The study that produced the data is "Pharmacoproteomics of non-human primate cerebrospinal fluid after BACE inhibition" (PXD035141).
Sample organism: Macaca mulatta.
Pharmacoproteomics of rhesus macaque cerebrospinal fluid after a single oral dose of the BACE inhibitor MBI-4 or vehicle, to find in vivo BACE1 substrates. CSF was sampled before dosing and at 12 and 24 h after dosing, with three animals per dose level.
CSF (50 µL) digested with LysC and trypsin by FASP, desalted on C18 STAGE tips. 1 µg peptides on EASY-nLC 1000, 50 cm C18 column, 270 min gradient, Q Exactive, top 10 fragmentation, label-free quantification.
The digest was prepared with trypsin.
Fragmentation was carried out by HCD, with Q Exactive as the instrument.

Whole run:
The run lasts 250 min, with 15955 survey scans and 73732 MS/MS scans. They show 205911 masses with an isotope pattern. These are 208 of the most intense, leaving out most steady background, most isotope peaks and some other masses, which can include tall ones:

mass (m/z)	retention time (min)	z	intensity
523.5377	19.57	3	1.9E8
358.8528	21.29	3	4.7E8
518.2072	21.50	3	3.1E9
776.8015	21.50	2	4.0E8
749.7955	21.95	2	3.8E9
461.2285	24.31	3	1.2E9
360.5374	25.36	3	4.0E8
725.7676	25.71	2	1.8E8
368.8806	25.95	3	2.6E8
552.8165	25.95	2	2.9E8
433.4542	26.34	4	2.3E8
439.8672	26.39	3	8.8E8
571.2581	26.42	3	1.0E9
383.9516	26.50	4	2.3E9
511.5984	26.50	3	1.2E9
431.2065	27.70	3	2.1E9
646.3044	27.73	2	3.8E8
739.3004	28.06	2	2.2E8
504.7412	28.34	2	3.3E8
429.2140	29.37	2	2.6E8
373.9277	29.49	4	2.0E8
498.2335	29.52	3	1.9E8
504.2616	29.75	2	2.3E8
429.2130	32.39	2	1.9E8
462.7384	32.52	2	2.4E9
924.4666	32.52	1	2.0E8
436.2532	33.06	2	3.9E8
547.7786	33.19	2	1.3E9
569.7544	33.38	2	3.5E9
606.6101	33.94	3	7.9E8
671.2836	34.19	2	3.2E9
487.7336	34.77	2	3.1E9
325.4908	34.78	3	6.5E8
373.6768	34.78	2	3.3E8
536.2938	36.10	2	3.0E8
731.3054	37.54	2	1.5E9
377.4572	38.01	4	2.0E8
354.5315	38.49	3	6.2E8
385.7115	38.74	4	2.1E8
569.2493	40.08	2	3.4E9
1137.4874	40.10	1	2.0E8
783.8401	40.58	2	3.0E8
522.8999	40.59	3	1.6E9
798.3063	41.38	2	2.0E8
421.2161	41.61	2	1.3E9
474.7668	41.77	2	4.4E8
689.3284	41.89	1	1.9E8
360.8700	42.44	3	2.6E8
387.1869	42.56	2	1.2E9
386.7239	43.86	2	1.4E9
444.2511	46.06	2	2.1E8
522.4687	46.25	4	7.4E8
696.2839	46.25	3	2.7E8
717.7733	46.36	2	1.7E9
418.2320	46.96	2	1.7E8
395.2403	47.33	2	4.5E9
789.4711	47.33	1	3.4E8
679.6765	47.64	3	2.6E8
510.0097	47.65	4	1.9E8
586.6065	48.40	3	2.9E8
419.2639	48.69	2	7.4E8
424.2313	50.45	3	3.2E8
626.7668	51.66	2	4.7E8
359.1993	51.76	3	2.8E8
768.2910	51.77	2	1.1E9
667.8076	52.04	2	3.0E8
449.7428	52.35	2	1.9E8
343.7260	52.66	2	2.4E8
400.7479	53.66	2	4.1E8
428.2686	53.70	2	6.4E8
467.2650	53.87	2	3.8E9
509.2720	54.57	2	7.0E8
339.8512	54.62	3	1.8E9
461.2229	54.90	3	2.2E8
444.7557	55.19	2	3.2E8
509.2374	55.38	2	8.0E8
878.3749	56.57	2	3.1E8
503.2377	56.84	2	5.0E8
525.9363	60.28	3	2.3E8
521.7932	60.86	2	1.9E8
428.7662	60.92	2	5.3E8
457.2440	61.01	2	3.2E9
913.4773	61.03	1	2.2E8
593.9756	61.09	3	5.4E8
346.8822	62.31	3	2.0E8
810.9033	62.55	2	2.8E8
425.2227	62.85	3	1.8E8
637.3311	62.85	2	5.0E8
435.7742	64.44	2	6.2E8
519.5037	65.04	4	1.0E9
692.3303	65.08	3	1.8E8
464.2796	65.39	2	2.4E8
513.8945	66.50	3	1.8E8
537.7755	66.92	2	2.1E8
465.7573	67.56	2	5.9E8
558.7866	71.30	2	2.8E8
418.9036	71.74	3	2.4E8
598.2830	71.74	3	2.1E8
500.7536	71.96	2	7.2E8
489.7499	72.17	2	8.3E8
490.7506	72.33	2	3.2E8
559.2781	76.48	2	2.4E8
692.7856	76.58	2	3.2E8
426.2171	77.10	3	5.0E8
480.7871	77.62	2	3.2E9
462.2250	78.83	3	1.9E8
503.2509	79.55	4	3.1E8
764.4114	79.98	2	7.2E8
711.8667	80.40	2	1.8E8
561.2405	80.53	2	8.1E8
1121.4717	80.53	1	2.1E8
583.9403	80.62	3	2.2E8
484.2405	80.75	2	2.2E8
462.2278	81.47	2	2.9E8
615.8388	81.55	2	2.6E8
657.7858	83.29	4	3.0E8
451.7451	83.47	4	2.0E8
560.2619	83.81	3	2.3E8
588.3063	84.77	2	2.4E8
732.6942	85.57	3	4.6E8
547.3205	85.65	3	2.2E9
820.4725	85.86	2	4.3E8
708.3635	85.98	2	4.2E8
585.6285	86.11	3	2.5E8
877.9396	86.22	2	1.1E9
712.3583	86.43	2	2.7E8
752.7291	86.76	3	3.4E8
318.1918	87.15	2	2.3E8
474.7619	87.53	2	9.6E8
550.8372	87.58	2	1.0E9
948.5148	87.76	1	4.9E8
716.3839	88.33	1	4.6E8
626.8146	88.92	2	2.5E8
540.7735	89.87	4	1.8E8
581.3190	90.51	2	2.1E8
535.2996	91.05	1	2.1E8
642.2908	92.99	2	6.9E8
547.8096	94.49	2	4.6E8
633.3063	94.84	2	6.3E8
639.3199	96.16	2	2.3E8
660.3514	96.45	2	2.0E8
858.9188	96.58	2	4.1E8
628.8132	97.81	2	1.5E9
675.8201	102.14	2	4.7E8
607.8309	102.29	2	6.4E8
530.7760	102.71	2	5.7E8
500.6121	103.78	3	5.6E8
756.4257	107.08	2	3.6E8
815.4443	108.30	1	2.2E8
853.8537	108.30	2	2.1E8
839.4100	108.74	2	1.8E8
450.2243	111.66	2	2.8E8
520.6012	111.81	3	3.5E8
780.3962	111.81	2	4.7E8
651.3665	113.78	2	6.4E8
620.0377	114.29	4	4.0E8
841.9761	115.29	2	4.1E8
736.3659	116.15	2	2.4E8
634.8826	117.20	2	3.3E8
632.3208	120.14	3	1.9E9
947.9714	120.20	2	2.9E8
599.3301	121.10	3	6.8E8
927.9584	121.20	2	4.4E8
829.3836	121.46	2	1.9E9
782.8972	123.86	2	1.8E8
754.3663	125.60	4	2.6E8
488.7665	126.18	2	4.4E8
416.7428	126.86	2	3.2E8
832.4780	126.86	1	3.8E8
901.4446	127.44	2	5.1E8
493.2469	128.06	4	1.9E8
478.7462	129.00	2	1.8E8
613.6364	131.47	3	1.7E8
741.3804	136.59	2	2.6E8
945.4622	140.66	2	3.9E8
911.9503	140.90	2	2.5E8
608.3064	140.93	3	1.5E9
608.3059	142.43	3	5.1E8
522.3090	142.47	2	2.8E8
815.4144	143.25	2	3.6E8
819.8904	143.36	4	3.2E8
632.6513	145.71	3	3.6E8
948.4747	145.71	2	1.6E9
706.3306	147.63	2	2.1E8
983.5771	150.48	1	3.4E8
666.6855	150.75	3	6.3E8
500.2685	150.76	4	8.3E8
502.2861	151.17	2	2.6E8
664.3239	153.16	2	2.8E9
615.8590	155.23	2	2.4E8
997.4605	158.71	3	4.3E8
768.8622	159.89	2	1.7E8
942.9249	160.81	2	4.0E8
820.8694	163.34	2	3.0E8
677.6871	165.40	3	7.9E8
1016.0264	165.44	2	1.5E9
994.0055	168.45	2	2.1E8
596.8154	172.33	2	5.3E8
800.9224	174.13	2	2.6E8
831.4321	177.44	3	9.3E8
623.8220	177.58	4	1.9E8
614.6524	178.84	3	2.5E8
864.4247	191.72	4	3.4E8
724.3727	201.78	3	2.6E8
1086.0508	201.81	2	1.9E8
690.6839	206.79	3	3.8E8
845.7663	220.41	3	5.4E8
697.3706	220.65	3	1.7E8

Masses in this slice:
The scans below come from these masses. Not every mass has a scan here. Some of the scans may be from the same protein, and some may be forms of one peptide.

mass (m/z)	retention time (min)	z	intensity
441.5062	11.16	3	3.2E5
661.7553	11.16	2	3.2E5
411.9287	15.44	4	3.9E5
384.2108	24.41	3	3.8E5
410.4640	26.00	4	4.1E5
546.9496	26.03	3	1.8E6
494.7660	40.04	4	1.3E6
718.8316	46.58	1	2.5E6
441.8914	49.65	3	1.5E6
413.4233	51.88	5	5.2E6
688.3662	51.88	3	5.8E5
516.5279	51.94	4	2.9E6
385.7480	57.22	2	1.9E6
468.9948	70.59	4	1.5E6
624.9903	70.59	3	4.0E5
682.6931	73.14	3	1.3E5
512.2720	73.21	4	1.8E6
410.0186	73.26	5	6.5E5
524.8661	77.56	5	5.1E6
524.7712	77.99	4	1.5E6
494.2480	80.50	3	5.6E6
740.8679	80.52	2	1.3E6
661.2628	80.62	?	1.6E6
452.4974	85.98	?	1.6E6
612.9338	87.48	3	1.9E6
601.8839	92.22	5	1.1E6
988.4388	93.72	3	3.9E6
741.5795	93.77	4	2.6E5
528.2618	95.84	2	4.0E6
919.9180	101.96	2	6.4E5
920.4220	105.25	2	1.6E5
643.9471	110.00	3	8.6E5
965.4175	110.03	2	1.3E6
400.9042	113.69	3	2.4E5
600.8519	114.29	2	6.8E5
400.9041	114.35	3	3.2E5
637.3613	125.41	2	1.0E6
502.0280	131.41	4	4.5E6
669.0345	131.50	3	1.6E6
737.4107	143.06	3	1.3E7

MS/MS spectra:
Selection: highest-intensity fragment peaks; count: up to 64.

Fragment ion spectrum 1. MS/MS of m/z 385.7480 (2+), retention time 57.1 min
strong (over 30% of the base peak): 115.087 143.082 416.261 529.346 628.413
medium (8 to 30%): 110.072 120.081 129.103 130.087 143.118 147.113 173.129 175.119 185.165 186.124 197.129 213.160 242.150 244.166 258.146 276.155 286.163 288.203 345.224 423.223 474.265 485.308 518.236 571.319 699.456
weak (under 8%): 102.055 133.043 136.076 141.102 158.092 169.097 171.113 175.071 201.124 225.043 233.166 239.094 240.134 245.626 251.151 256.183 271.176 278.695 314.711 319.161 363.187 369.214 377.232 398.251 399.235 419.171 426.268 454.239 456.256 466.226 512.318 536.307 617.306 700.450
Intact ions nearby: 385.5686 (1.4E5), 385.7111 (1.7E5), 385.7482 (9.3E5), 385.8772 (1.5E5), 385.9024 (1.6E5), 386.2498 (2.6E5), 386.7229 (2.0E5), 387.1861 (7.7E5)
Best match: AAVLQLR
How sure: very high
Next best: none
Peaks accounted for:
115.087 a2
143.082 b2
143.118 AV-CO internal
158.092 y1-NH3
171.113 AV internal
175.119 y1
185.165 VL-CO internal
213.160 VL internal
242.150 b3
271.176 y2-NH3
288.203 y2
314.711 y5++
377.232 precursor-NH3++
398.251 y3-H2O
399.235 y3-NH3
416.261 y3
512.318 y4-NH3
529.346 y4
628.413 y5
699.456 y6

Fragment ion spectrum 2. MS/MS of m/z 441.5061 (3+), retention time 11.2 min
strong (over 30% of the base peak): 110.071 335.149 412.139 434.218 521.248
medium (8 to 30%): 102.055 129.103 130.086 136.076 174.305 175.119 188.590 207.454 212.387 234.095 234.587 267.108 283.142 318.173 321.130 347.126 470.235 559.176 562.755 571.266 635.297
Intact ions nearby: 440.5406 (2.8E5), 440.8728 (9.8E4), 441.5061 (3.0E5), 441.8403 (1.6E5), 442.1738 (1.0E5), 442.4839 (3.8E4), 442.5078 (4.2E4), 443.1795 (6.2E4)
Best match: HNC[+57.0215]M[+15.9949]ENSVC[+57.0215]R
How sure: very high
Next best: none
Peaks accounted for:
102.055 imm(E)
110.071 imm(H)
175.119 y1
234.095 b2-H2O
335.149 y2
412.139 b3
434.218 y3
521.248 y4
559.176 b4
635.297 y5

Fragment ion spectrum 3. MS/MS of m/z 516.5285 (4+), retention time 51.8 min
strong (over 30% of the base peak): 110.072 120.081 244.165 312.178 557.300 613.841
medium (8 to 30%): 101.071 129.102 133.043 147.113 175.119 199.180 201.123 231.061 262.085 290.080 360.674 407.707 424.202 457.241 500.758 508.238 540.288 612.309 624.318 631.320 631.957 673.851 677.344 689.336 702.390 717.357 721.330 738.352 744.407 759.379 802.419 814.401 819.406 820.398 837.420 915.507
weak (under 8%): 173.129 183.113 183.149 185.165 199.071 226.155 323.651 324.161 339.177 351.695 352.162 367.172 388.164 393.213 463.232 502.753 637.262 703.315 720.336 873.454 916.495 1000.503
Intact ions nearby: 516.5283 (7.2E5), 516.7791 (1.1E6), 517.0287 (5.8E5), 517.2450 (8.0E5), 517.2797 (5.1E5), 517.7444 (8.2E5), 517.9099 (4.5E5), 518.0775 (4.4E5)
Best match: QTHLNSGVILSVHHLDHR
How sure: very high
Next best: none
Peaks accounted for:
101.071 a1
110.072 imm(H)
173.129 LS-CO internal
175.119 y1
183.113 LS-H2O internal
201.123 LS internal
312.178 y2
339.177 y5++
360.674 b7-H2O++
367.172 b3
407.707 y6++
457.241 y7++
463.232 b4-NH3
500.758 y8++
540.288 y4
557.300 y9++
613.841 y10++
677.344 y5
720.336 b7-H2O
721.330 b7-NH3
738.352 b7
814.401 y6
819.406 b8-H2O
820.398 b8-NH3
837.420 b8
1000.503 y8

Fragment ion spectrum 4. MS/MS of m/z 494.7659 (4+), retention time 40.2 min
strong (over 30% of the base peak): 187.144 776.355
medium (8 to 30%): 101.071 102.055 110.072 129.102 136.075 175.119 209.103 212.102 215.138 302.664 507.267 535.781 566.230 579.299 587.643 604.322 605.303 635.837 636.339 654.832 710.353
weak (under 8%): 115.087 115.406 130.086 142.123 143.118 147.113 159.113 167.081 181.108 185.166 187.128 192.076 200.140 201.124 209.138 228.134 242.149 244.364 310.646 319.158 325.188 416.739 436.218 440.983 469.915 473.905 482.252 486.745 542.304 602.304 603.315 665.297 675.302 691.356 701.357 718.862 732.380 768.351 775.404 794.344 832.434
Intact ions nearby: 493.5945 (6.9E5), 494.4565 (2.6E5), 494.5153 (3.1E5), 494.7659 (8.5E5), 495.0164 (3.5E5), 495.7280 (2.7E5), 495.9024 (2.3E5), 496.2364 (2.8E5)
Best match: TLPNLQVVNHQQGPHHR at M+1
How sure: very high
Next best: none
Peaks accounted for:
101.071 imm(Q)
110.072 imm(H)
175.119 y1
187.144 a2
215.138 b2
325.188 LPN internal
440.983 y15++++
587.643 y15+++
603.315 y5
604.322 y5 13C
605.303 y10++
654.832 y11++
710.353 y12-NH3++
718.862 y12++
775.404 y13++
832.434 b15++

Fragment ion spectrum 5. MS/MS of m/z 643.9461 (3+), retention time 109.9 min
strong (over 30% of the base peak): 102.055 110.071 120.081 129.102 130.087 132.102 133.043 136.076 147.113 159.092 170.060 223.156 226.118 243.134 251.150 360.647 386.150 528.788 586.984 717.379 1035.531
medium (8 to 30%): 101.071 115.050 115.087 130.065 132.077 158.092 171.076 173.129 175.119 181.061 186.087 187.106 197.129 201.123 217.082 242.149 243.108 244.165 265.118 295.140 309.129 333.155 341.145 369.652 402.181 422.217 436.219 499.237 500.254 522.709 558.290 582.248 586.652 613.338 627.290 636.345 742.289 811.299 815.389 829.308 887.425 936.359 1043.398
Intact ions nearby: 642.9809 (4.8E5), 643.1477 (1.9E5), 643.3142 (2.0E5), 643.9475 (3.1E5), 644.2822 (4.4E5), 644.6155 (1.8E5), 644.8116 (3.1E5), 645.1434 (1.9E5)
Best match: NGHIC[+57.0215]C[+57.0215]SVDPQC[+57.0215]LQEL
How sure: high
Next best: none
Peaks accounted for:
101.071 imm(Q)
102.055 imm(E)
110.071 imm(H)
132.102 y1
133.043 imm(C(cam))
243.134 y2-H2O
309.129 b3
422.217 b4
582.248 b5
742.289 b6
811.299 b7-H2O
829.308 b7
887.425 y7
1043.398 b9

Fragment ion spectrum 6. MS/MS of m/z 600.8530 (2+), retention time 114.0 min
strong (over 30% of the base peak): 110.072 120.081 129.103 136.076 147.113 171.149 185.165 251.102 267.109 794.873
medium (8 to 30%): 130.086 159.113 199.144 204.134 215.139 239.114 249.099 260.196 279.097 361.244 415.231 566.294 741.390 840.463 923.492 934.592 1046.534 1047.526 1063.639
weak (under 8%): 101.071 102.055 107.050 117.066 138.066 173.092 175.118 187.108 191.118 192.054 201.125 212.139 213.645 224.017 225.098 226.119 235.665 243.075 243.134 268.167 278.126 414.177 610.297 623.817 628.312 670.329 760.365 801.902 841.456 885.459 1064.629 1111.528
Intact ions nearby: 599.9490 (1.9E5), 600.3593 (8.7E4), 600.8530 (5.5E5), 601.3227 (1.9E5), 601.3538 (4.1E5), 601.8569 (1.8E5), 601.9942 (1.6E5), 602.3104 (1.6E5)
Best match: HEFTILVTLK
How sure: very high
Next best: none
Peaks accounted for:
102.055 imm(E)
110.072 imm(H)
120.081 imm(F)
129.103 y1-H2O
130.086 y1-NH3
147.113 y1
239.114 a2
249.099 b2-H2O
260.196 y2
267.109 b2
361.244 y3
414.177 b3
610.297 b5-H2O
628.312 b5
741.390 b6
840.463 b7
923.492 b8-H2O
934.592 y8
1063.639 y9

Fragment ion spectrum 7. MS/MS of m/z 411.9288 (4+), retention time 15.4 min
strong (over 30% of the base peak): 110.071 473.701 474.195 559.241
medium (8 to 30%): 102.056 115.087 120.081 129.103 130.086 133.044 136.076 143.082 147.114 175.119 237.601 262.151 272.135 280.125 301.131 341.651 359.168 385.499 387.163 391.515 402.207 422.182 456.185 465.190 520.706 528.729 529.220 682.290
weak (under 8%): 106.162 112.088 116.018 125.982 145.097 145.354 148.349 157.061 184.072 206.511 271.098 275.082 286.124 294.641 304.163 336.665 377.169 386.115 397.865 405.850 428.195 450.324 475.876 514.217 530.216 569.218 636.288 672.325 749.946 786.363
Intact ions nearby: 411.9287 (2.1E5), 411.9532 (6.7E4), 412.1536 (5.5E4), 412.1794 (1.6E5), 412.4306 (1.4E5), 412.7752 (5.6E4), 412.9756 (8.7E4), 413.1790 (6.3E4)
Best match: SDRDPQC[+57.0215]NLHC[+57.0215]SR
How sure: very high
Next best: none
Peaks accounted for:
110.071 imm(H)
112.088 imm(R-NH3)
133.044 imm(C(cam))
175.119 y1
237.601 b4++
262.151 y2
272.135 DR internal
275.082 C[+57.0215]N internal
280.125 y4++
286.124 b5++
336.665 y5++
359.168 b3
387.163 DRD internal
422.182 y3
456.185 b4-H2O
465.190 y7-NH3++
473.701 y7++
474.195 b4
528.729 y8-H2O++
529.220 y8-NH3++
559.241 y4
672.325 y5
786.363 y6

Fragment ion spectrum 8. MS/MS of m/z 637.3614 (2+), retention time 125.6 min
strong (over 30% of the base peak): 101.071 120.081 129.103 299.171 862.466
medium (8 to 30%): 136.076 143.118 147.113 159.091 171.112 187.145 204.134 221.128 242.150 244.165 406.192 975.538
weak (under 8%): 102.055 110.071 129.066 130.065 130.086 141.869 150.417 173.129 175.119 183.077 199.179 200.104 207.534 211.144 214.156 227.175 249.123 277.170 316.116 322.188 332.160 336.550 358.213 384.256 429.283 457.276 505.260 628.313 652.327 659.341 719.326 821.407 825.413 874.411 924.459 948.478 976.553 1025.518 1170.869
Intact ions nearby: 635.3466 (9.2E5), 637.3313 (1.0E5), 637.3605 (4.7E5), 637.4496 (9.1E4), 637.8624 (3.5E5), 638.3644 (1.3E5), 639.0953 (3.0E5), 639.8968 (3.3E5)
Best match: VAQLPLFVSDGK
How sure: very high
Next best: none
Peaks accounted for:
101.071 imm(Q)
120.081 imm(F)
129.103 y1-H2O
130.086 y1-NH3
143.118 a2
147.113 y1
171.112 b2
200.104 AQ internal
204.134 y2
211.144 LP internal
214.156 QL-CO internal
242.150 QL internal
299.171 b3
358.213 PLF internal
406.192 y4
457.276 PLFV internal
505.260 y5
652.327 y6
659.341 PLFVSD internal
862.466 y8
975.538 y9

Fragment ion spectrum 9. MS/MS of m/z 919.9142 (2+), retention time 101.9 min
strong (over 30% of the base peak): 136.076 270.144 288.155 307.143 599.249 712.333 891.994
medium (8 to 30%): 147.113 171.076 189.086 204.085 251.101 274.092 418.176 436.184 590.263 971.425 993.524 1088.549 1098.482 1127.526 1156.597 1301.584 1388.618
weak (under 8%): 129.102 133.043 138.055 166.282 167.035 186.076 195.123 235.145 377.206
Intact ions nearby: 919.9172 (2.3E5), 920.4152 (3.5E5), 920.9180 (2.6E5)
Best match: STVYSSSGVC[+57.0215]VLYEC[+57.0215]K
How sure: high
Next best: none
Peaks accounted for:
129.102 y1-H2O
133.043 imm(C(cam))
136.076 imm(Y)
147.113 y1
171.076 b2-H2O
189.086 b2
251.101 YS internal
270.144 b3-H2O
288.155 b3
307.143 y2
418.176 y3-H2O
436.184 y3
599.249 y4
712.333 y5
971.425 y7
1301.584 y11
1388.618 y12

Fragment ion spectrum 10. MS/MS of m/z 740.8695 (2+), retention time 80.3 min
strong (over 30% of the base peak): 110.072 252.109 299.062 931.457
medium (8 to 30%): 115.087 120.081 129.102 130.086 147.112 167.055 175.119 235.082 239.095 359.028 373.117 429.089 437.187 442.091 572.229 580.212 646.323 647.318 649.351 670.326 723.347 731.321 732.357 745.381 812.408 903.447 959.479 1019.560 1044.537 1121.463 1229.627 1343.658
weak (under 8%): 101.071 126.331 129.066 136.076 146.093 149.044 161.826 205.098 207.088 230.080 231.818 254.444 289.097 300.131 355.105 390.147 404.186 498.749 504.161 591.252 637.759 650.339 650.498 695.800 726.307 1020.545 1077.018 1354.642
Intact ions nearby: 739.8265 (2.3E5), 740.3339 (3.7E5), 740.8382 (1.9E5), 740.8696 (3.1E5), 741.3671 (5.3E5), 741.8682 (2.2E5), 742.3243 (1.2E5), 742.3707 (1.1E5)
Best match: HNGQIWVLENDR
How sure: very high
Next best: none
Peaks accounted for:
101.071 imm(Q)
110.072 imm(H)
175.119 y1
235.082 b2-NH3
252.109 b2
300.131 NGQ internal
404.186 y3
437.187 b4
646.323 y5
732.357 precursor-NH3++
745.381 y6
931.457 y7
1044.537 y8
1229.627 y10
1343.658 y11

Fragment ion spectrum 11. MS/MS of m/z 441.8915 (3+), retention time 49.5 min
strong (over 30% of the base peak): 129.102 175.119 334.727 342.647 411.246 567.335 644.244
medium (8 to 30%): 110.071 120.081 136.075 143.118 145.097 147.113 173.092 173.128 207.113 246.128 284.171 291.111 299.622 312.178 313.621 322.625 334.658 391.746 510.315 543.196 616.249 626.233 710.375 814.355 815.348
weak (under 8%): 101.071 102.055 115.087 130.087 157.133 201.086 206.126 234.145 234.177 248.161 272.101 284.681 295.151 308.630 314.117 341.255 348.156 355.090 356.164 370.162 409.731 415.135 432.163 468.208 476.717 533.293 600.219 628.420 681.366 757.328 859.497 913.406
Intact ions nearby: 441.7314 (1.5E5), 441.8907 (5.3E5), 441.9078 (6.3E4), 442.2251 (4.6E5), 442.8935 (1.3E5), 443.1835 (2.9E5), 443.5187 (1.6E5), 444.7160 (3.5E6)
Best match: C[+39.9949]RDQTLGVVHR
How sure: moderate
Next best: none
Peaks accounted for:
101.071 imm(Q)
110.071 imm(H)
175.119 y1
206.126 y3++
272.101 b4++
284.171 y5++
295.151 y2-NH3
312.178 y2
313.621 b5-H2O++
314.117 b5-NH3++
322.625 b5++
370.162 b6-H2O++
411.246 y3
415.135 b3
510.315 y4
543.196 b4
567.335 y5
616.249 a5
626.233 b5-H2O
644.244 b5
757.328 b6
814.355 b7

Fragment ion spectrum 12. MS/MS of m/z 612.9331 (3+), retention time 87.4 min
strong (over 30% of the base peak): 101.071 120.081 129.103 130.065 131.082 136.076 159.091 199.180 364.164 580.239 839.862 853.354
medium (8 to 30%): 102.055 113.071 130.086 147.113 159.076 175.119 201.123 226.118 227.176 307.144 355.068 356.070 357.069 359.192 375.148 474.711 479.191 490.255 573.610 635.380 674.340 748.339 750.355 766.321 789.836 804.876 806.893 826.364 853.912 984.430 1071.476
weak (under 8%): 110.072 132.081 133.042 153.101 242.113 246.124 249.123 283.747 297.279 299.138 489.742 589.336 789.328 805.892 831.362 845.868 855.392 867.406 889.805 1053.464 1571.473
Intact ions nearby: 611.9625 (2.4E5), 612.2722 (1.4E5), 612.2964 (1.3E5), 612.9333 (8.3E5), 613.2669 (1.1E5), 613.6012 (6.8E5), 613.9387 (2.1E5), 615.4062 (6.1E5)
Best match: GTTYREFESWTDGC[+57.0215]K
How sure: very high
Next best: none
Peaks accounted for:
102.055 imm(E)
120.081 imm(F)
129.103 y1-H2O
130.086 y1-NH3
131.082 a2
133.042 imm(C(cam))
136.076 imm(Y)
147.113 y1
159.076 b2
159.091 imm(W)
242.113 b3-H2O
307.144 y2
364.164 y3
375.148 y6-NH3++
479.191 y4
580.239 y5
766.321 y6
839.862 y13++
853.354 y7
855.392 b7
1053.464 b9-H2O
1071.476 b9

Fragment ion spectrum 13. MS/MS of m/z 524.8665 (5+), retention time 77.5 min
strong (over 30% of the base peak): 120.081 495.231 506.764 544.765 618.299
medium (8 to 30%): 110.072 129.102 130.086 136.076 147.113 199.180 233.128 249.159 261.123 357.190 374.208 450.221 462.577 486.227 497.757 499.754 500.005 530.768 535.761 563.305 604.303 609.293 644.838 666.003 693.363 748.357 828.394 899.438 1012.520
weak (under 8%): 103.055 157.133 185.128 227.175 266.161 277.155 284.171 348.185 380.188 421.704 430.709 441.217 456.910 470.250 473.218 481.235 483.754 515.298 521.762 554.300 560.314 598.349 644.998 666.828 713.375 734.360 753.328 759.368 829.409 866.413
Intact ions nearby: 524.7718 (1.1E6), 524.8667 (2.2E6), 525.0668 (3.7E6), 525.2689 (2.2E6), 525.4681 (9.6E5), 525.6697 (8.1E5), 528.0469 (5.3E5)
Best match: SGSHRPHTEVFPYILADDKWHK
How sure: very high
Next best: none
Peaks accounted for:
110.072 imm(H)
120.081 imm(F)
129.102 y1-H2O
130.086 y1-NH3
136.076 imm(Y)
147.113 y1
157.133 LA-CO internal
185.128 LA internal
199.180 IL-CO internal
227.175 IL internal
233.128 PY-CO internal
249.159 YI-CO internal
261.123 PY internal
266.161 y2-H2O
277.155 YI internal
284.171 y2
348.185 y5-H2O++
357.190 y5++
374.208 PYI internal
380.188 b7++
421.704 b8-H2O++
430.709 b8++
441.217 y7-H2O++
450.221 y7++
462.577 y11+++
470.250 y3
486.227 b9-H2O++
495.231 b9++
497.757 y8-H2O++
506.764 y8++
535.761 b10-H2O++
544.765 b10++
554.300 y9-H2O++
563.305 y9++
598.349 y4
609.293 b11-H2O++
618.299 b11++
644.838 y10++
666.828 b12++
693.363 y11++
713.375 y5
748.357 b13++
759.368 b7
828.394 y6
899.438 y7
1012.520 y8

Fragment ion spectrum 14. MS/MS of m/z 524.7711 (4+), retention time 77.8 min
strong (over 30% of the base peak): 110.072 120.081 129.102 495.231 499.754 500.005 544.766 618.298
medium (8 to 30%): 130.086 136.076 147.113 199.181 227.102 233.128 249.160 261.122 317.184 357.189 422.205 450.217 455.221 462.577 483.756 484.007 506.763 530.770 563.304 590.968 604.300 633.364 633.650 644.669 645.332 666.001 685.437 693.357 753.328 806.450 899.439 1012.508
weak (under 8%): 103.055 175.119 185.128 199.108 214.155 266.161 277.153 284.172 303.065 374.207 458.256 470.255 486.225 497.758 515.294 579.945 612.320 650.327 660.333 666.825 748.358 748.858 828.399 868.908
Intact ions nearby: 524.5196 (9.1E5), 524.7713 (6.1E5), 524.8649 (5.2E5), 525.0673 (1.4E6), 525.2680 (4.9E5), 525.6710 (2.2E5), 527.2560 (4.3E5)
Compared with scan 13, this peptide measures about 524.24 Da lighter. The peaks in common include that scan's y6, y7, y7++, y8, y8++, y9++, y11++ and y11+++.
Best match: PHTEVFPYILADDKWHK
How sure: very high
Next best: none
Peaks accounted for:
110.072 imm(H)
120.081 imm(F)
129.102 y1-H2O
130.086 y1-NH3
136.076 imm(Y)
147.113 y1
266.161 y2-H2O
284.172 y2
357.189 y5++
374.207 PYI internal
450.217 y7++
462.577 y11+++
470.255 y3
497.758 y8-H2O++
506.763 y8++
563.304 y9++
693.357 y11++
828.399 y6
899.439 y7
1012.508 y8

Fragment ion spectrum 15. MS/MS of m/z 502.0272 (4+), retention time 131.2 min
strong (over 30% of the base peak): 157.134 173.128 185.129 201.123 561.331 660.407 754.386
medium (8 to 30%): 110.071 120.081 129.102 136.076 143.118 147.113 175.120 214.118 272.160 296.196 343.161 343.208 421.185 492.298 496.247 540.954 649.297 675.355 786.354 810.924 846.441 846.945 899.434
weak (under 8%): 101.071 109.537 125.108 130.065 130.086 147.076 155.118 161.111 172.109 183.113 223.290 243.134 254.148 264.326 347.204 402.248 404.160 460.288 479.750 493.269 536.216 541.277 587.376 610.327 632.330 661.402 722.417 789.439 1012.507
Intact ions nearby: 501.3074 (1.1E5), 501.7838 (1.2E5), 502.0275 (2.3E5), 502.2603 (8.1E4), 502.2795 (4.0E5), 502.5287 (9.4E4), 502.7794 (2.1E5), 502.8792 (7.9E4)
Best match: LSLAISASHLILHIDC[+57.0215]NK
How sure: very high
Next best: none
Peaks accounted for:
110.071 imm(H)
129.102 y1-H2O
130.086 y1-NH3
147.113 y1
157.134 LA-CO internal
173.128 a2
183.113 b2-H2O
185.129 LA internal
201.123 b2
254.148 SLA-H2O internal
272.160 SLA internal
296.196 b3-H2O
404.160 y3-NH3
421.185 y3
536.216 y4
540.954 y14+++
649.297 y5
675.355 y11++
754.386 y13++
786.354 y6
810.924 y14++
846.441 y15++
846.945 y15++ 13C
899.434 y7

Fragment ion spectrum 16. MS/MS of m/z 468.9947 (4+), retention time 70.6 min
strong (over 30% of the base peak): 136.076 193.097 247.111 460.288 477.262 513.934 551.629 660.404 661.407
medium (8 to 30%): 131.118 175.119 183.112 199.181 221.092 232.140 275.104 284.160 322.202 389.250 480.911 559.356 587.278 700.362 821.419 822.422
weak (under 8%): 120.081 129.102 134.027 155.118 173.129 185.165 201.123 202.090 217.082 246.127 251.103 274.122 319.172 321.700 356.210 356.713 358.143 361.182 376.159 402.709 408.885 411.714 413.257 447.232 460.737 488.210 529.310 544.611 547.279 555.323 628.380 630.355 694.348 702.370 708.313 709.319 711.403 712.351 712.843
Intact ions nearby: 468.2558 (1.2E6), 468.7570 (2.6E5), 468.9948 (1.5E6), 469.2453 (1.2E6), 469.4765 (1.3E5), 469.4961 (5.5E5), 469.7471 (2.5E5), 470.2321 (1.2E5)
Best match: GYIVTDRDPLRPEEGR
How sure: very high
Next best: none
Peaks accounted for:
136.076 imm(Y)
173.129 VT-CO internal
175.119 y1
183.112 VT-H2O internal
193.097 a2
201.123 VT internal
217.082 TD internal
221.092 b2
232.140 y2
361.182 y3
408.885 y10+++
447.232 y11+++
477.262 y8++
480.911 y12+++
488.210 TDRD internal
513.934 y13+++
551.629 y14+++
587.278 y5
712.351 y12-NH3++
821.419 b14++

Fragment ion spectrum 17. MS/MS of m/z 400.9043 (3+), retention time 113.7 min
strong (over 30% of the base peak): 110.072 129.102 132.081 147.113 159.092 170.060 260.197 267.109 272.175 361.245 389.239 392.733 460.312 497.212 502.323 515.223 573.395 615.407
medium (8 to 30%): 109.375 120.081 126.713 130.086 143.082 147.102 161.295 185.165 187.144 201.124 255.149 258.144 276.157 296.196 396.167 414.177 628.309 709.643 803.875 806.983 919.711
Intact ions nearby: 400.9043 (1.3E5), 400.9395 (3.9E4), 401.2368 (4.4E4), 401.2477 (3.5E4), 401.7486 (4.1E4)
Same neutral mass as scan 6, at another charge and at about the same time. Recurring here: scan 6's b2, b3, b5, y1, y2 and y3.
Best match: HEFTILVTLK
How sure: very high
Next best: none
Peaks accounted for:
110.072 imm(H)
120.081 imm(F)
129.102 y1-H2O
130.086 y1-NH3
147.113 y1
201.124 VT internal
260.197 y2
267.109 b2
361.245 y3
396.167 b3-H2O
414.177 b3
460.312 y4
497.212 b4-H2O
515.223 b4
573.395 y5
628.309 b5

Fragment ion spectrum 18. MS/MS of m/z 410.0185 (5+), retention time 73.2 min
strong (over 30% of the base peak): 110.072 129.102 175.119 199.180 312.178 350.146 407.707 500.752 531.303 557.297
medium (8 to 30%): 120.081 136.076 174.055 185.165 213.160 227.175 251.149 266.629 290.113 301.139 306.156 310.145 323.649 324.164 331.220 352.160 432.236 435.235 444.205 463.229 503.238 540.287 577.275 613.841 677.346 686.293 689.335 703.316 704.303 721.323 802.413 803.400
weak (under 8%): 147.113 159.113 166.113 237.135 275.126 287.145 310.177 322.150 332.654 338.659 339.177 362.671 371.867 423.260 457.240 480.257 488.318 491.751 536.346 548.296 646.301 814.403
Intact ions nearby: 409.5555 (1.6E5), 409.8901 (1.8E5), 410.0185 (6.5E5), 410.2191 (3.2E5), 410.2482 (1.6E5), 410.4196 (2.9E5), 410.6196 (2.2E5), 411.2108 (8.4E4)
Compared with scan 3, the neutral mass is about 17.03 Da lighter. Recurring here: scan 3's y5, y5++, y6, y6++, y7++, y8++, y9++ and y10++. Shifted by that mass: scan 3's b3 to 350.146, b7 to 721.323.
Best match: [-17.0265]-QTHLNSGVILSVHHLDHR
How sure: very high
Next best: none
Peaks accounted for:
110.072 imm(H)
175.119 y1
185.165 VI-CO internal
199.180 IL-CO internal
213.160 VI internal
227.175 IL internal
237.135 VH internal
251.149 HL internal
275.126 HH internal
306.156 SVH-H2O internal
312.178 y2
322.150 a3
323.649 b6-H2O++
324.164 SVH internal
332.654 b6++
339.177 y5++
350.146 b3
352.160 b7-H2O++
371.867 y9+++
407.707 y6++
435.235 a4
457.240 y7++
463.229 b4
491.751 y8-H2O++
500.752 y8++
503.238 HHLD internal
540.287 y4
548.296 y9-H2O++
557.297 y9++
577.275 b5
613.841 y10++
646.301 b6-H2O
677.346 y5
703.316 b7-H2O
704.303 b7-NH3
721.323 b7
814.403 y6

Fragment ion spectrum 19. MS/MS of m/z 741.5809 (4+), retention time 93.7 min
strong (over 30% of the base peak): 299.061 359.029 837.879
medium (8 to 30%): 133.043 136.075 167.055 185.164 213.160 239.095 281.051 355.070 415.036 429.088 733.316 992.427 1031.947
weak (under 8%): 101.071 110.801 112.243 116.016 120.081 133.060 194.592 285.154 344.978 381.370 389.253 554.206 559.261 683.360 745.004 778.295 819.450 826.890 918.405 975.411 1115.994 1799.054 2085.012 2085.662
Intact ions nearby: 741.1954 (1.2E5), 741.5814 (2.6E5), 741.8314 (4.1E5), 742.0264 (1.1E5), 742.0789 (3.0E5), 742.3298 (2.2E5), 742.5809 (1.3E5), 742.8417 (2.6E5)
Best match: LVESSGC[+57.0215]PALDC[+57.0215]PESQQITLSHSC[+57.0215]C[+57.0215]K
How sure: high
Next best: none
Peaks accounted for:
101.071 imm(Q)
133.043 imm(C(cam))
185.164 a2
213.160 b2
554.206 y4
733.316 b7
778.295 y6
837.879 y14++
975.411 y16++
992.427 y8
1031.947 y17++
1115.994 y19++

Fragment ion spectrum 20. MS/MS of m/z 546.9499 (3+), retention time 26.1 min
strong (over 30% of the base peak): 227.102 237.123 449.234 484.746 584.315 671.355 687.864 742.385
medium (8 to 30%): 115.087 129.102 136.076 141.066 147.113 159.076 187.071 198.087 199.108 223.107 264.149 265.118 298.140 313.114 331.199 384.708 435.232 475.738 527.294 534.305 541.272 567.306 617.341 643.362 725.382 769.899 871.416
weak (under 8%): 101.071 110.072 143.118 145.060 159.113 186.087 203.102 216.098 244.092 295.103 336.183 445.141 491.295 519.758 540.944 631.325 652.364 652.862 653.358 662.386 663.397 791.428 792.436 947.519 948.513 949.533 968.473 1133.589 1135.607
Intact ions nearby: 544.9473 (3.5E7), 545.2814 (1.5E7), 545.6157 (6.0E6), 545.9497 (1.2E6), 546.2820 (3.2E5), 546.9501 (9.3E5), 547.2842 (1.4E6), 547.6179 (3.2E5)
Best match: TYLRHPEASGPARPS
How sure: very high
Next best: none
Peaks accounted for:
110.072 imm(H)
136.076 imm(Y)
141.066 AS-H2O internal
145.060 SG internal
159.076 AS internal
198.087 ASG-H2O internal
199.108 PE-CO internal
203.102 y2
216.098 ASG internal
227.102 PE internal
237.123 a2
264.149 y5++
265.118 b2
298.140 PEA internal
336.183 b5++
384.708 b6++
449.234 b7++
475.738 b8-H2O++
484.746 b8++
519.758 b9-NH3++
527.294 y5
534.305 b4
540.944 precursor-H2O+++
541.272 precursor-NH3+++
584.315 y6
631.325 y12++
643.362 a5
653.358 b5-H2O
671.355 b5
687.864 y13++
742.385 y8
871.416 y9
968.473 y10

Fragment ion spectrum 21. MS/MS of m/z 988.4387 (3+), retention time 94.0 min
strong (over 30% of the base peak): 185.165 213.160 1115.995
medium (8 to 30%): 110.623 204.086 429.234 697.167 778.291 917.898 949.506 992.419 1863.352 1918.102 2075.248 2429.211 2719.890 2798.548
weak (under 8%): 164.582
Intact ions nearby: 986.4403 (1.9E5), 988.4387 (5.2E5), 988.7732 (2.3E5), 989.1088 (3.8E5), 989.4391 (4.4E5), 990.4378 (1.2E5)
The same neutral mass as scan 19, in a different charge state and at about the same time. The peaks in common include scan 19's b2, y6, y8 and y19++.
Best match: LVESSGC[+57.0215]PALDC[+57.0215]PESQQITLSHSC[+57.0215]C[+57.0215]K
How sure: low
Next best: none
Peaks accounted for:
185.165 a2
213.160 b2
429.234 b4
778.291 y6
917.898 y15++
992.419 y8
1115.995 y19++

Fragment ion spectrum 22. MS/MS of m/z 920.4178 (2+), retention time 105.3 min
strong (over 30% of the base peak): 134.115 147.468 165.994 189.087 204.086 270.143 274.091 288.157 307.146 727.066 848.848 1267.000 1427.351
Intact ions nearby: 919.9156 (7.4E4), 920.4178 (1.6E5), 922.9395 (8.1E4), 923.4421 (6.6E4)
Best match: STVYSSSGVC[+57.0215]VLYEC[+57.0215]K at M+1
How sure: low
Next best: none
Peaks accounted for:
189.087 b2
270.143 b3-H2O
288.157 b3
307.146 y2

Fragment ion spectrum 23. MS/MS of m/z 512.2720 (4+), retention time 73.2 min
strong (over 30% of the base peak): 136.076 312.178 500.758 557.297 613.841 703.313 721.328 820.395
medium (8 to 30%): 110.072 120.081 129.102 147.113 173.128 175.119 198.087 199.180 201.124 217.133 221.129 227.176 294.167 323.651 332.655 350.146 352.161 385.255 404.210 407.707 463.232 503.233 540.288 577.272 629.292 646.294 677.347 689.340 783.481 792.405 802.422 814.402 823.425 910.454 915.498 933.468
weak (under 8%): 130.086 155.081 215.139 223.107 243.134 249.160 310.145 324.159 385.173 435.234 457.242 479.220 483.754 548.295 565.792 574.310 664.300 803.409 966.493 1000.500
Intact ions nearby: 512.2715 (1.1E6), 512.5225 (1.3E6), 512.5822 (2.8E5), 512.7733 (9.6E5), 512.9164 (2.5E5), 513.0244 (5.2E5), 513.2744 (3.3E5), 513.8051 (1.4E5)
The same neutral mass as scan 18, at another charge and at about the same time. The peaks in common include scan 18's y4, y5, y6, y6++, y7++, y8++, y9++ and y10++.
Best match: [-17.0265]-QTHLNSGVILSVHHLDHR
How sure: very high
Next best: none
Peaks accounted for:
110.072 imm(H)
173.128 LS-CO internal
175.119 y1
199.180 IL-CO internal
201.124 LS internal
227.176 IL internal
294.167 y2-H2O
312.178 y2
323.651 b6-H2O++
332.655 b6++
350.146 b3
352.161 b7-H2O++
407.707 y6++
435.234 a4
457.242 y7++
463.232 b4
500.758 y8++
503.233 HHLD internal
540.288 y4
548.295 y9-H2O++
557.297 y9++
577.272 b5
613.841 y10++
646.294 b6-H2O
664.300 b6
677.347 y5
703.313 b7-H2O
721.328 b7
814.402 y6
820.395 b8
933.468 b9
1000.500 y8

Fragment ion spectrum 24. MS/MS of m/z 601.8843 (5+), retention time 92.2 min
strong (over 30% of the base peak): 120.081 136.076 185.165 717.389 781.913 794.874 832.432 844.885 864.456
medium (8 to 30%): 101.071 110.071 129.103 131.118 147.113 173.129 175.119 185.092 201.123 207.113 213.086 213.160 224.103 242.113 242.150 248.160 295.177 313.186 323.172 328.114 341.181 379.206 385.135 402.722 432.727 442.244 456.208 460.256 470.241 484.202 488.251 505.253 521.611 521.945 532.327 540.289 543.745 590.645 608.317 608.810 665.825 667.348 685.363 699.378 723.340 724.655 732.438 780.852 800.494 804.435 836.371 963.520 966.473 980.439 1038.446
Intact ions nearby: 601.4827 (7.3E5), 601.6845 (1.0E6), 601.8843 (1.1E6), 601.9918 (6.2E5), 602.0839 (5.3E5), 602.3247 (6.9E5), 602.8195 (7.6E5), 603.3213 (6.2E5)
Best match: AALRGESFPDDGVQDDDDRLYQEVHR at M+2
How sure: high
Next best: none
Peaks accounted for:
101.071 imm(Q)
110.071 imm(H)
120.081 imm(F)
136.076 imm(Y)
175.119 y1
328.114 PDD internal
385.135 PDDG internal
484.202 PDDGV internal
540.289 y4
608.317 y9++
665.825 y10++
667.348 b7-H2O
685.363 b7
723.340 y11++
724.655 y18+++
780.852 y12++
804.435 a8
832.432 b8
836.371 y13-NH3++
844.885 y13++
980.439 y16++

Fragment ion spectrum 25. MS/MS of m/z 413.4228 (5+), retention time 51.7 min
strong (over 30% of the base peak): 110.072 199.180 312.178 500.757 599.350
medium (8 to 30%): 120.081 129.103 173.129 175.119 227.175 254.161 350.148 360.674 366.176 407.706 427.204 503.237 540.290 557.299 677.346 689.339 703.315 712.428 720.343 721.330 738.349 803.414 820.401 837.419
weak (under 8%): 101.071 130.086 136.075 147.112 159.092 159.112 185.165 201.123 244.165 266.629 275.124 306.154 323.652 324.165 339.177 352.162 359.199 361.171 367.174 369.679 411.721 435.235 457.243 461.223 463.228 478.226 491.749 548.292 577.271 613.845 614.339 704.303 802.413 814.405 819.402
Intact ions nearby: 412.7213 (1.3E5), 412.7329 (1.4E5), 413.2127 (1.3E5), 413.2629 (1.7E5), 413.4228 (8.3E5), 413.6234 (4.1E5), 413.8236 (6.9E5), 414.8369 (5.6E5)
Same neutral mass as scan 3, in a different charge state and at about the same time. The peaks in common include scan 3's y5, y5++, y6, y6++, y7++, y8++, y9++ and y10++.
Best match: QTHLNSGVILSVHHLDHR
How sure: very high
Next best: none
Peaks accounted for:
101.071 a1
110.072 imm(H)
173.129 LS-CO internal
175.119 y1
199.180 IL-CO internal
201.123 LS internal
227.175 IL internal
275.124 HH internal
306.154 SVH-H2O internal
312.178 y2
324.165 SVH internal
339.177 y5++
350.148 b3-NH3
360.674 b7-H2O++
366.176 HLD internal
367.174 b3
369.679 b7++
407.706 y6++
427.204 y3
457.243 y7++
461.223 SVHH internal
463.228 b4-NH3
491.749 y8-H2O++
500.757 y8++
503.237 HHLD internal
540.290 y4
548.292 y9-H2O++
557.299 y9++
577.271 b5-NH3
613.845 y10++
677.346 y5
720.343 b7-H2O
721.330 b7-NH3
738.349 b7
814.405 y6
819.402 b8-H2O
820.401 b8-NH3
837.419 b8

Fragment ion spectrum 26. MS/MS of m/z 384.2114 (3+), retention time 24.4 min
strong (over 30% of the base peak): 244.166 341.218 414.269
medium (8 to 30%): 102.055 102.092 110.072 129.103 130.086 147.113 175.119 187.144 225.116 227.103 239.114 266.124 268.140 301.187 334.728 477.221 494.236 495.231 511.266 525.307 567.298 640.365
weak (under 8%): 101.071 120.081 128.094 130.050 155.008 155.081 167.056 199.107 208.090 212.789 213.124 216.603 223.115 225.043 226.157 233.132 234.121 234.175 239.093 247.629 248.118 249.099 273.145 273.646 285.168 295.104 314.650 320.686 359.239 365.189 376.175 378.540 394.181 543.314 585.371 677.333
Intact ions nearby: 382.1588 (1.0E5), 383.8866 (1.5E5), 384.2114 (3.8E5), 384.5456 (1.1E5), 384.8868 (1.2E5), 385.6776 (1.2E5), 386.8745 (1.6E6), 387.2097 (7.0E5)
Best match: QRPEPELGPK
How sure: very high
Next best: none
Peaks accounted for:
101.071 a1
102.055 imm(E)
129.103 y1-H2O
130.086 y1-NH3
147.113 y1
226.157 y2-H2O
244.166 y2
268.140 b2-NH3
285.168 b2
301.187 y3
320.686 y6++
365.189 b3-NH3
378.540 precursor-NH3+++
414.269 y4
494.236 b4-NH3
511.266 b4
525.307 y5-H2O
543.314 y5
640.365 y6

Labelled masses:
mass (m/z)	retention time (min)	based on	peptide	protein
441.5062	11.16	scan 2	HNC[+57.0215]M[+15.9949]ENSVC[+57.0215]R	NELL2
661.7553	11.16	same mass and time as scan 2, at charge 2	HNC[+57.0215]M[+15.9949]ENSVC[+57.0215]R	NELL2
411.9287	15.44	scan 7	SDRDPQC[+57.0215]NLHC[+57.0215]SR	SMOC1
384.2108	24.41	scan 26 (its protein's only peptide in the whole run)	QRPEPELGPK	SLC38A10 (rests on one peptide)
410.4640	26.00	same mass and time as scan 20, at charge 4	TYLRHPEASGPARPS	PTPRN2
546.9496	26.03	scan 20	TYLRHPEASGPARPS	PTPRN2
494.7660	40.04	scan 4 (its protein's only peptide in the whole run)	TLPNLQVVNHQQGPHHR at M+1	TNFRSF21 (rests on one peptide)
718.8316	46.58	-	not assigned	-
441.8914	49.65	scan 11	C[+39.9949]RDQTLGVVHR (uncertain)	SMOC1, if the peptide is right
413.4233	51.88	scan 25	QTHLNSGVILSVHHLDHR	NELL2
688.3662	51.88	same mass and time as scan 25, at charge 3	QTHLNSGVILSVHHLDHR	NELL2
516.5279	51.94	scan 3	QTHLNSGVILSVHHLDHR	NELL2
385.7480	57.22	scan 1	AAVLQLR	NPTX2
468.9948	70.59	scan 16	GYIVTDRDPLRPEEGR	PTPRN2
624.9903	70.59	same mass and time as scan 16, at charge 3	GYIVTDRDPLRPEEGR	PTPRN2
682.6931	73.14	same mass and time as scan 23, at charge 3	[-17.0265]-QTHLNSGVILSVHHLDHR	NELL2
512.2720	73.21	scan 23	[-17.0265]-QTHLNSGVILSVHHLDHR	NELL2
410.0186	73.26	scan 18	[-17.0265]-QTHLNSGVILSVHHLDHR	NELL2
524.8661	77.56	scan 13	SGSHRPHTEVFPYILADDKWHK	NELL2
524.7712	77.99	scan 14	PHTEVFPYILADDKWHK	NELL2
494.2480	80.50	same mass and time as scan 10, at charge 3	HNGQIWVLENDR	NELL2
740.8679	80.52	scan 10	HNGQIWVLENDR	NELL2
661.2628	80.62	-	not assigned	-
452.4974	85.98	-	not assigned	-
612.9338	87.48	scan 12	GTTYREFESWTDGC[+57.0215]K	NELL2
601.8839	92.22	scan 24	AALRGESFPDDGVQDDDDRLYQEVHR at M+2	PTPRN2
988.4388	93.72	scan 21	LVESSGC[+57.0215]PALDC[+57.0215]PESQQITLSHSC[+57.0215]C[+57.0215]K (uncertain)	NELL2, if the peptide is right
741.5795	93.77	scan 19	LVESSGC[+57.0215]PALDC[+57.0215]PESQQITLSHSC[+57.0215]C[+57.0215]K	NELL2
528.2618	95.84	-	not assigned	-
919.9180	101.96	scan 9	STVYSSSGVC[+57.0215]VLYEC[+57.0215]K	NELL2
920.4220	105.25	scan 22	STVYSSSGVC[+57.0215]VLYEC[+57.0215]K at M+1 (uncertain)	NELL2, if the peptide is right
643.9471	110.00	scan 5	NGHIC[+57.0215]C[+57.0215]SVDPQC[+57.0215]LQEL	NELL2
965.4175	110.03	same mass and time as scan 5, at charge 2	NGHIC[+57.0215]C[+57.0215]SVDPQC[+57.0215]LQEL	NELL2
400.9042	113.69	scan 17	HEFTILVTLK	NELL2
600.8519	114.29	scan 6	HEFTILVTLK	NELL2
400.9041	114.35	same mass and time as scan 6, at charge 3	HEFTILVTLK	NELL2
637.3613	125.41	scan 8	VAQLPLFVSDGK	NPTX2
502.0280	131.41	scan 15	LSLAISASHLILHIDC[+57.0215]NK	NELL2
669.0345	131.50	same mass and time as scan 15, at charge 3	LSLAISASHLILHIDC[+57.0215]NK	NELL2
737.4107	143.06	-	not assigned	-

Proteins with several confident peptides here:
- Scans 1 and 8: 2 peptides of Neuronal pentraxin 2 (NPTX2, F7H281). These scans cover residues 61-67 and 297-308 of its 431 residues.
- Scans 2, 3, 5, 6, 9, 10, 12, 13, 14, 15, 17, 18, 19, 23 and 25: 11 peptides of Protein kinase C-binding protein NELL2 (NELL2, F7GWK3). These scans cover residues 85-112, 131-170, 278-292, 347-362, 368-393, 405-414, 648-659 and 801-816 of its 816 residues. Scans 21 and 22 may belong here too.
- Scans 16, 20 and 24: 3 peptides of Protein tyrosine phosphatase receptor type N2 (PTPRN2, F6UWH5). These scans cover residues 115-129, 369-394 and 512-527 of its 1015 residues.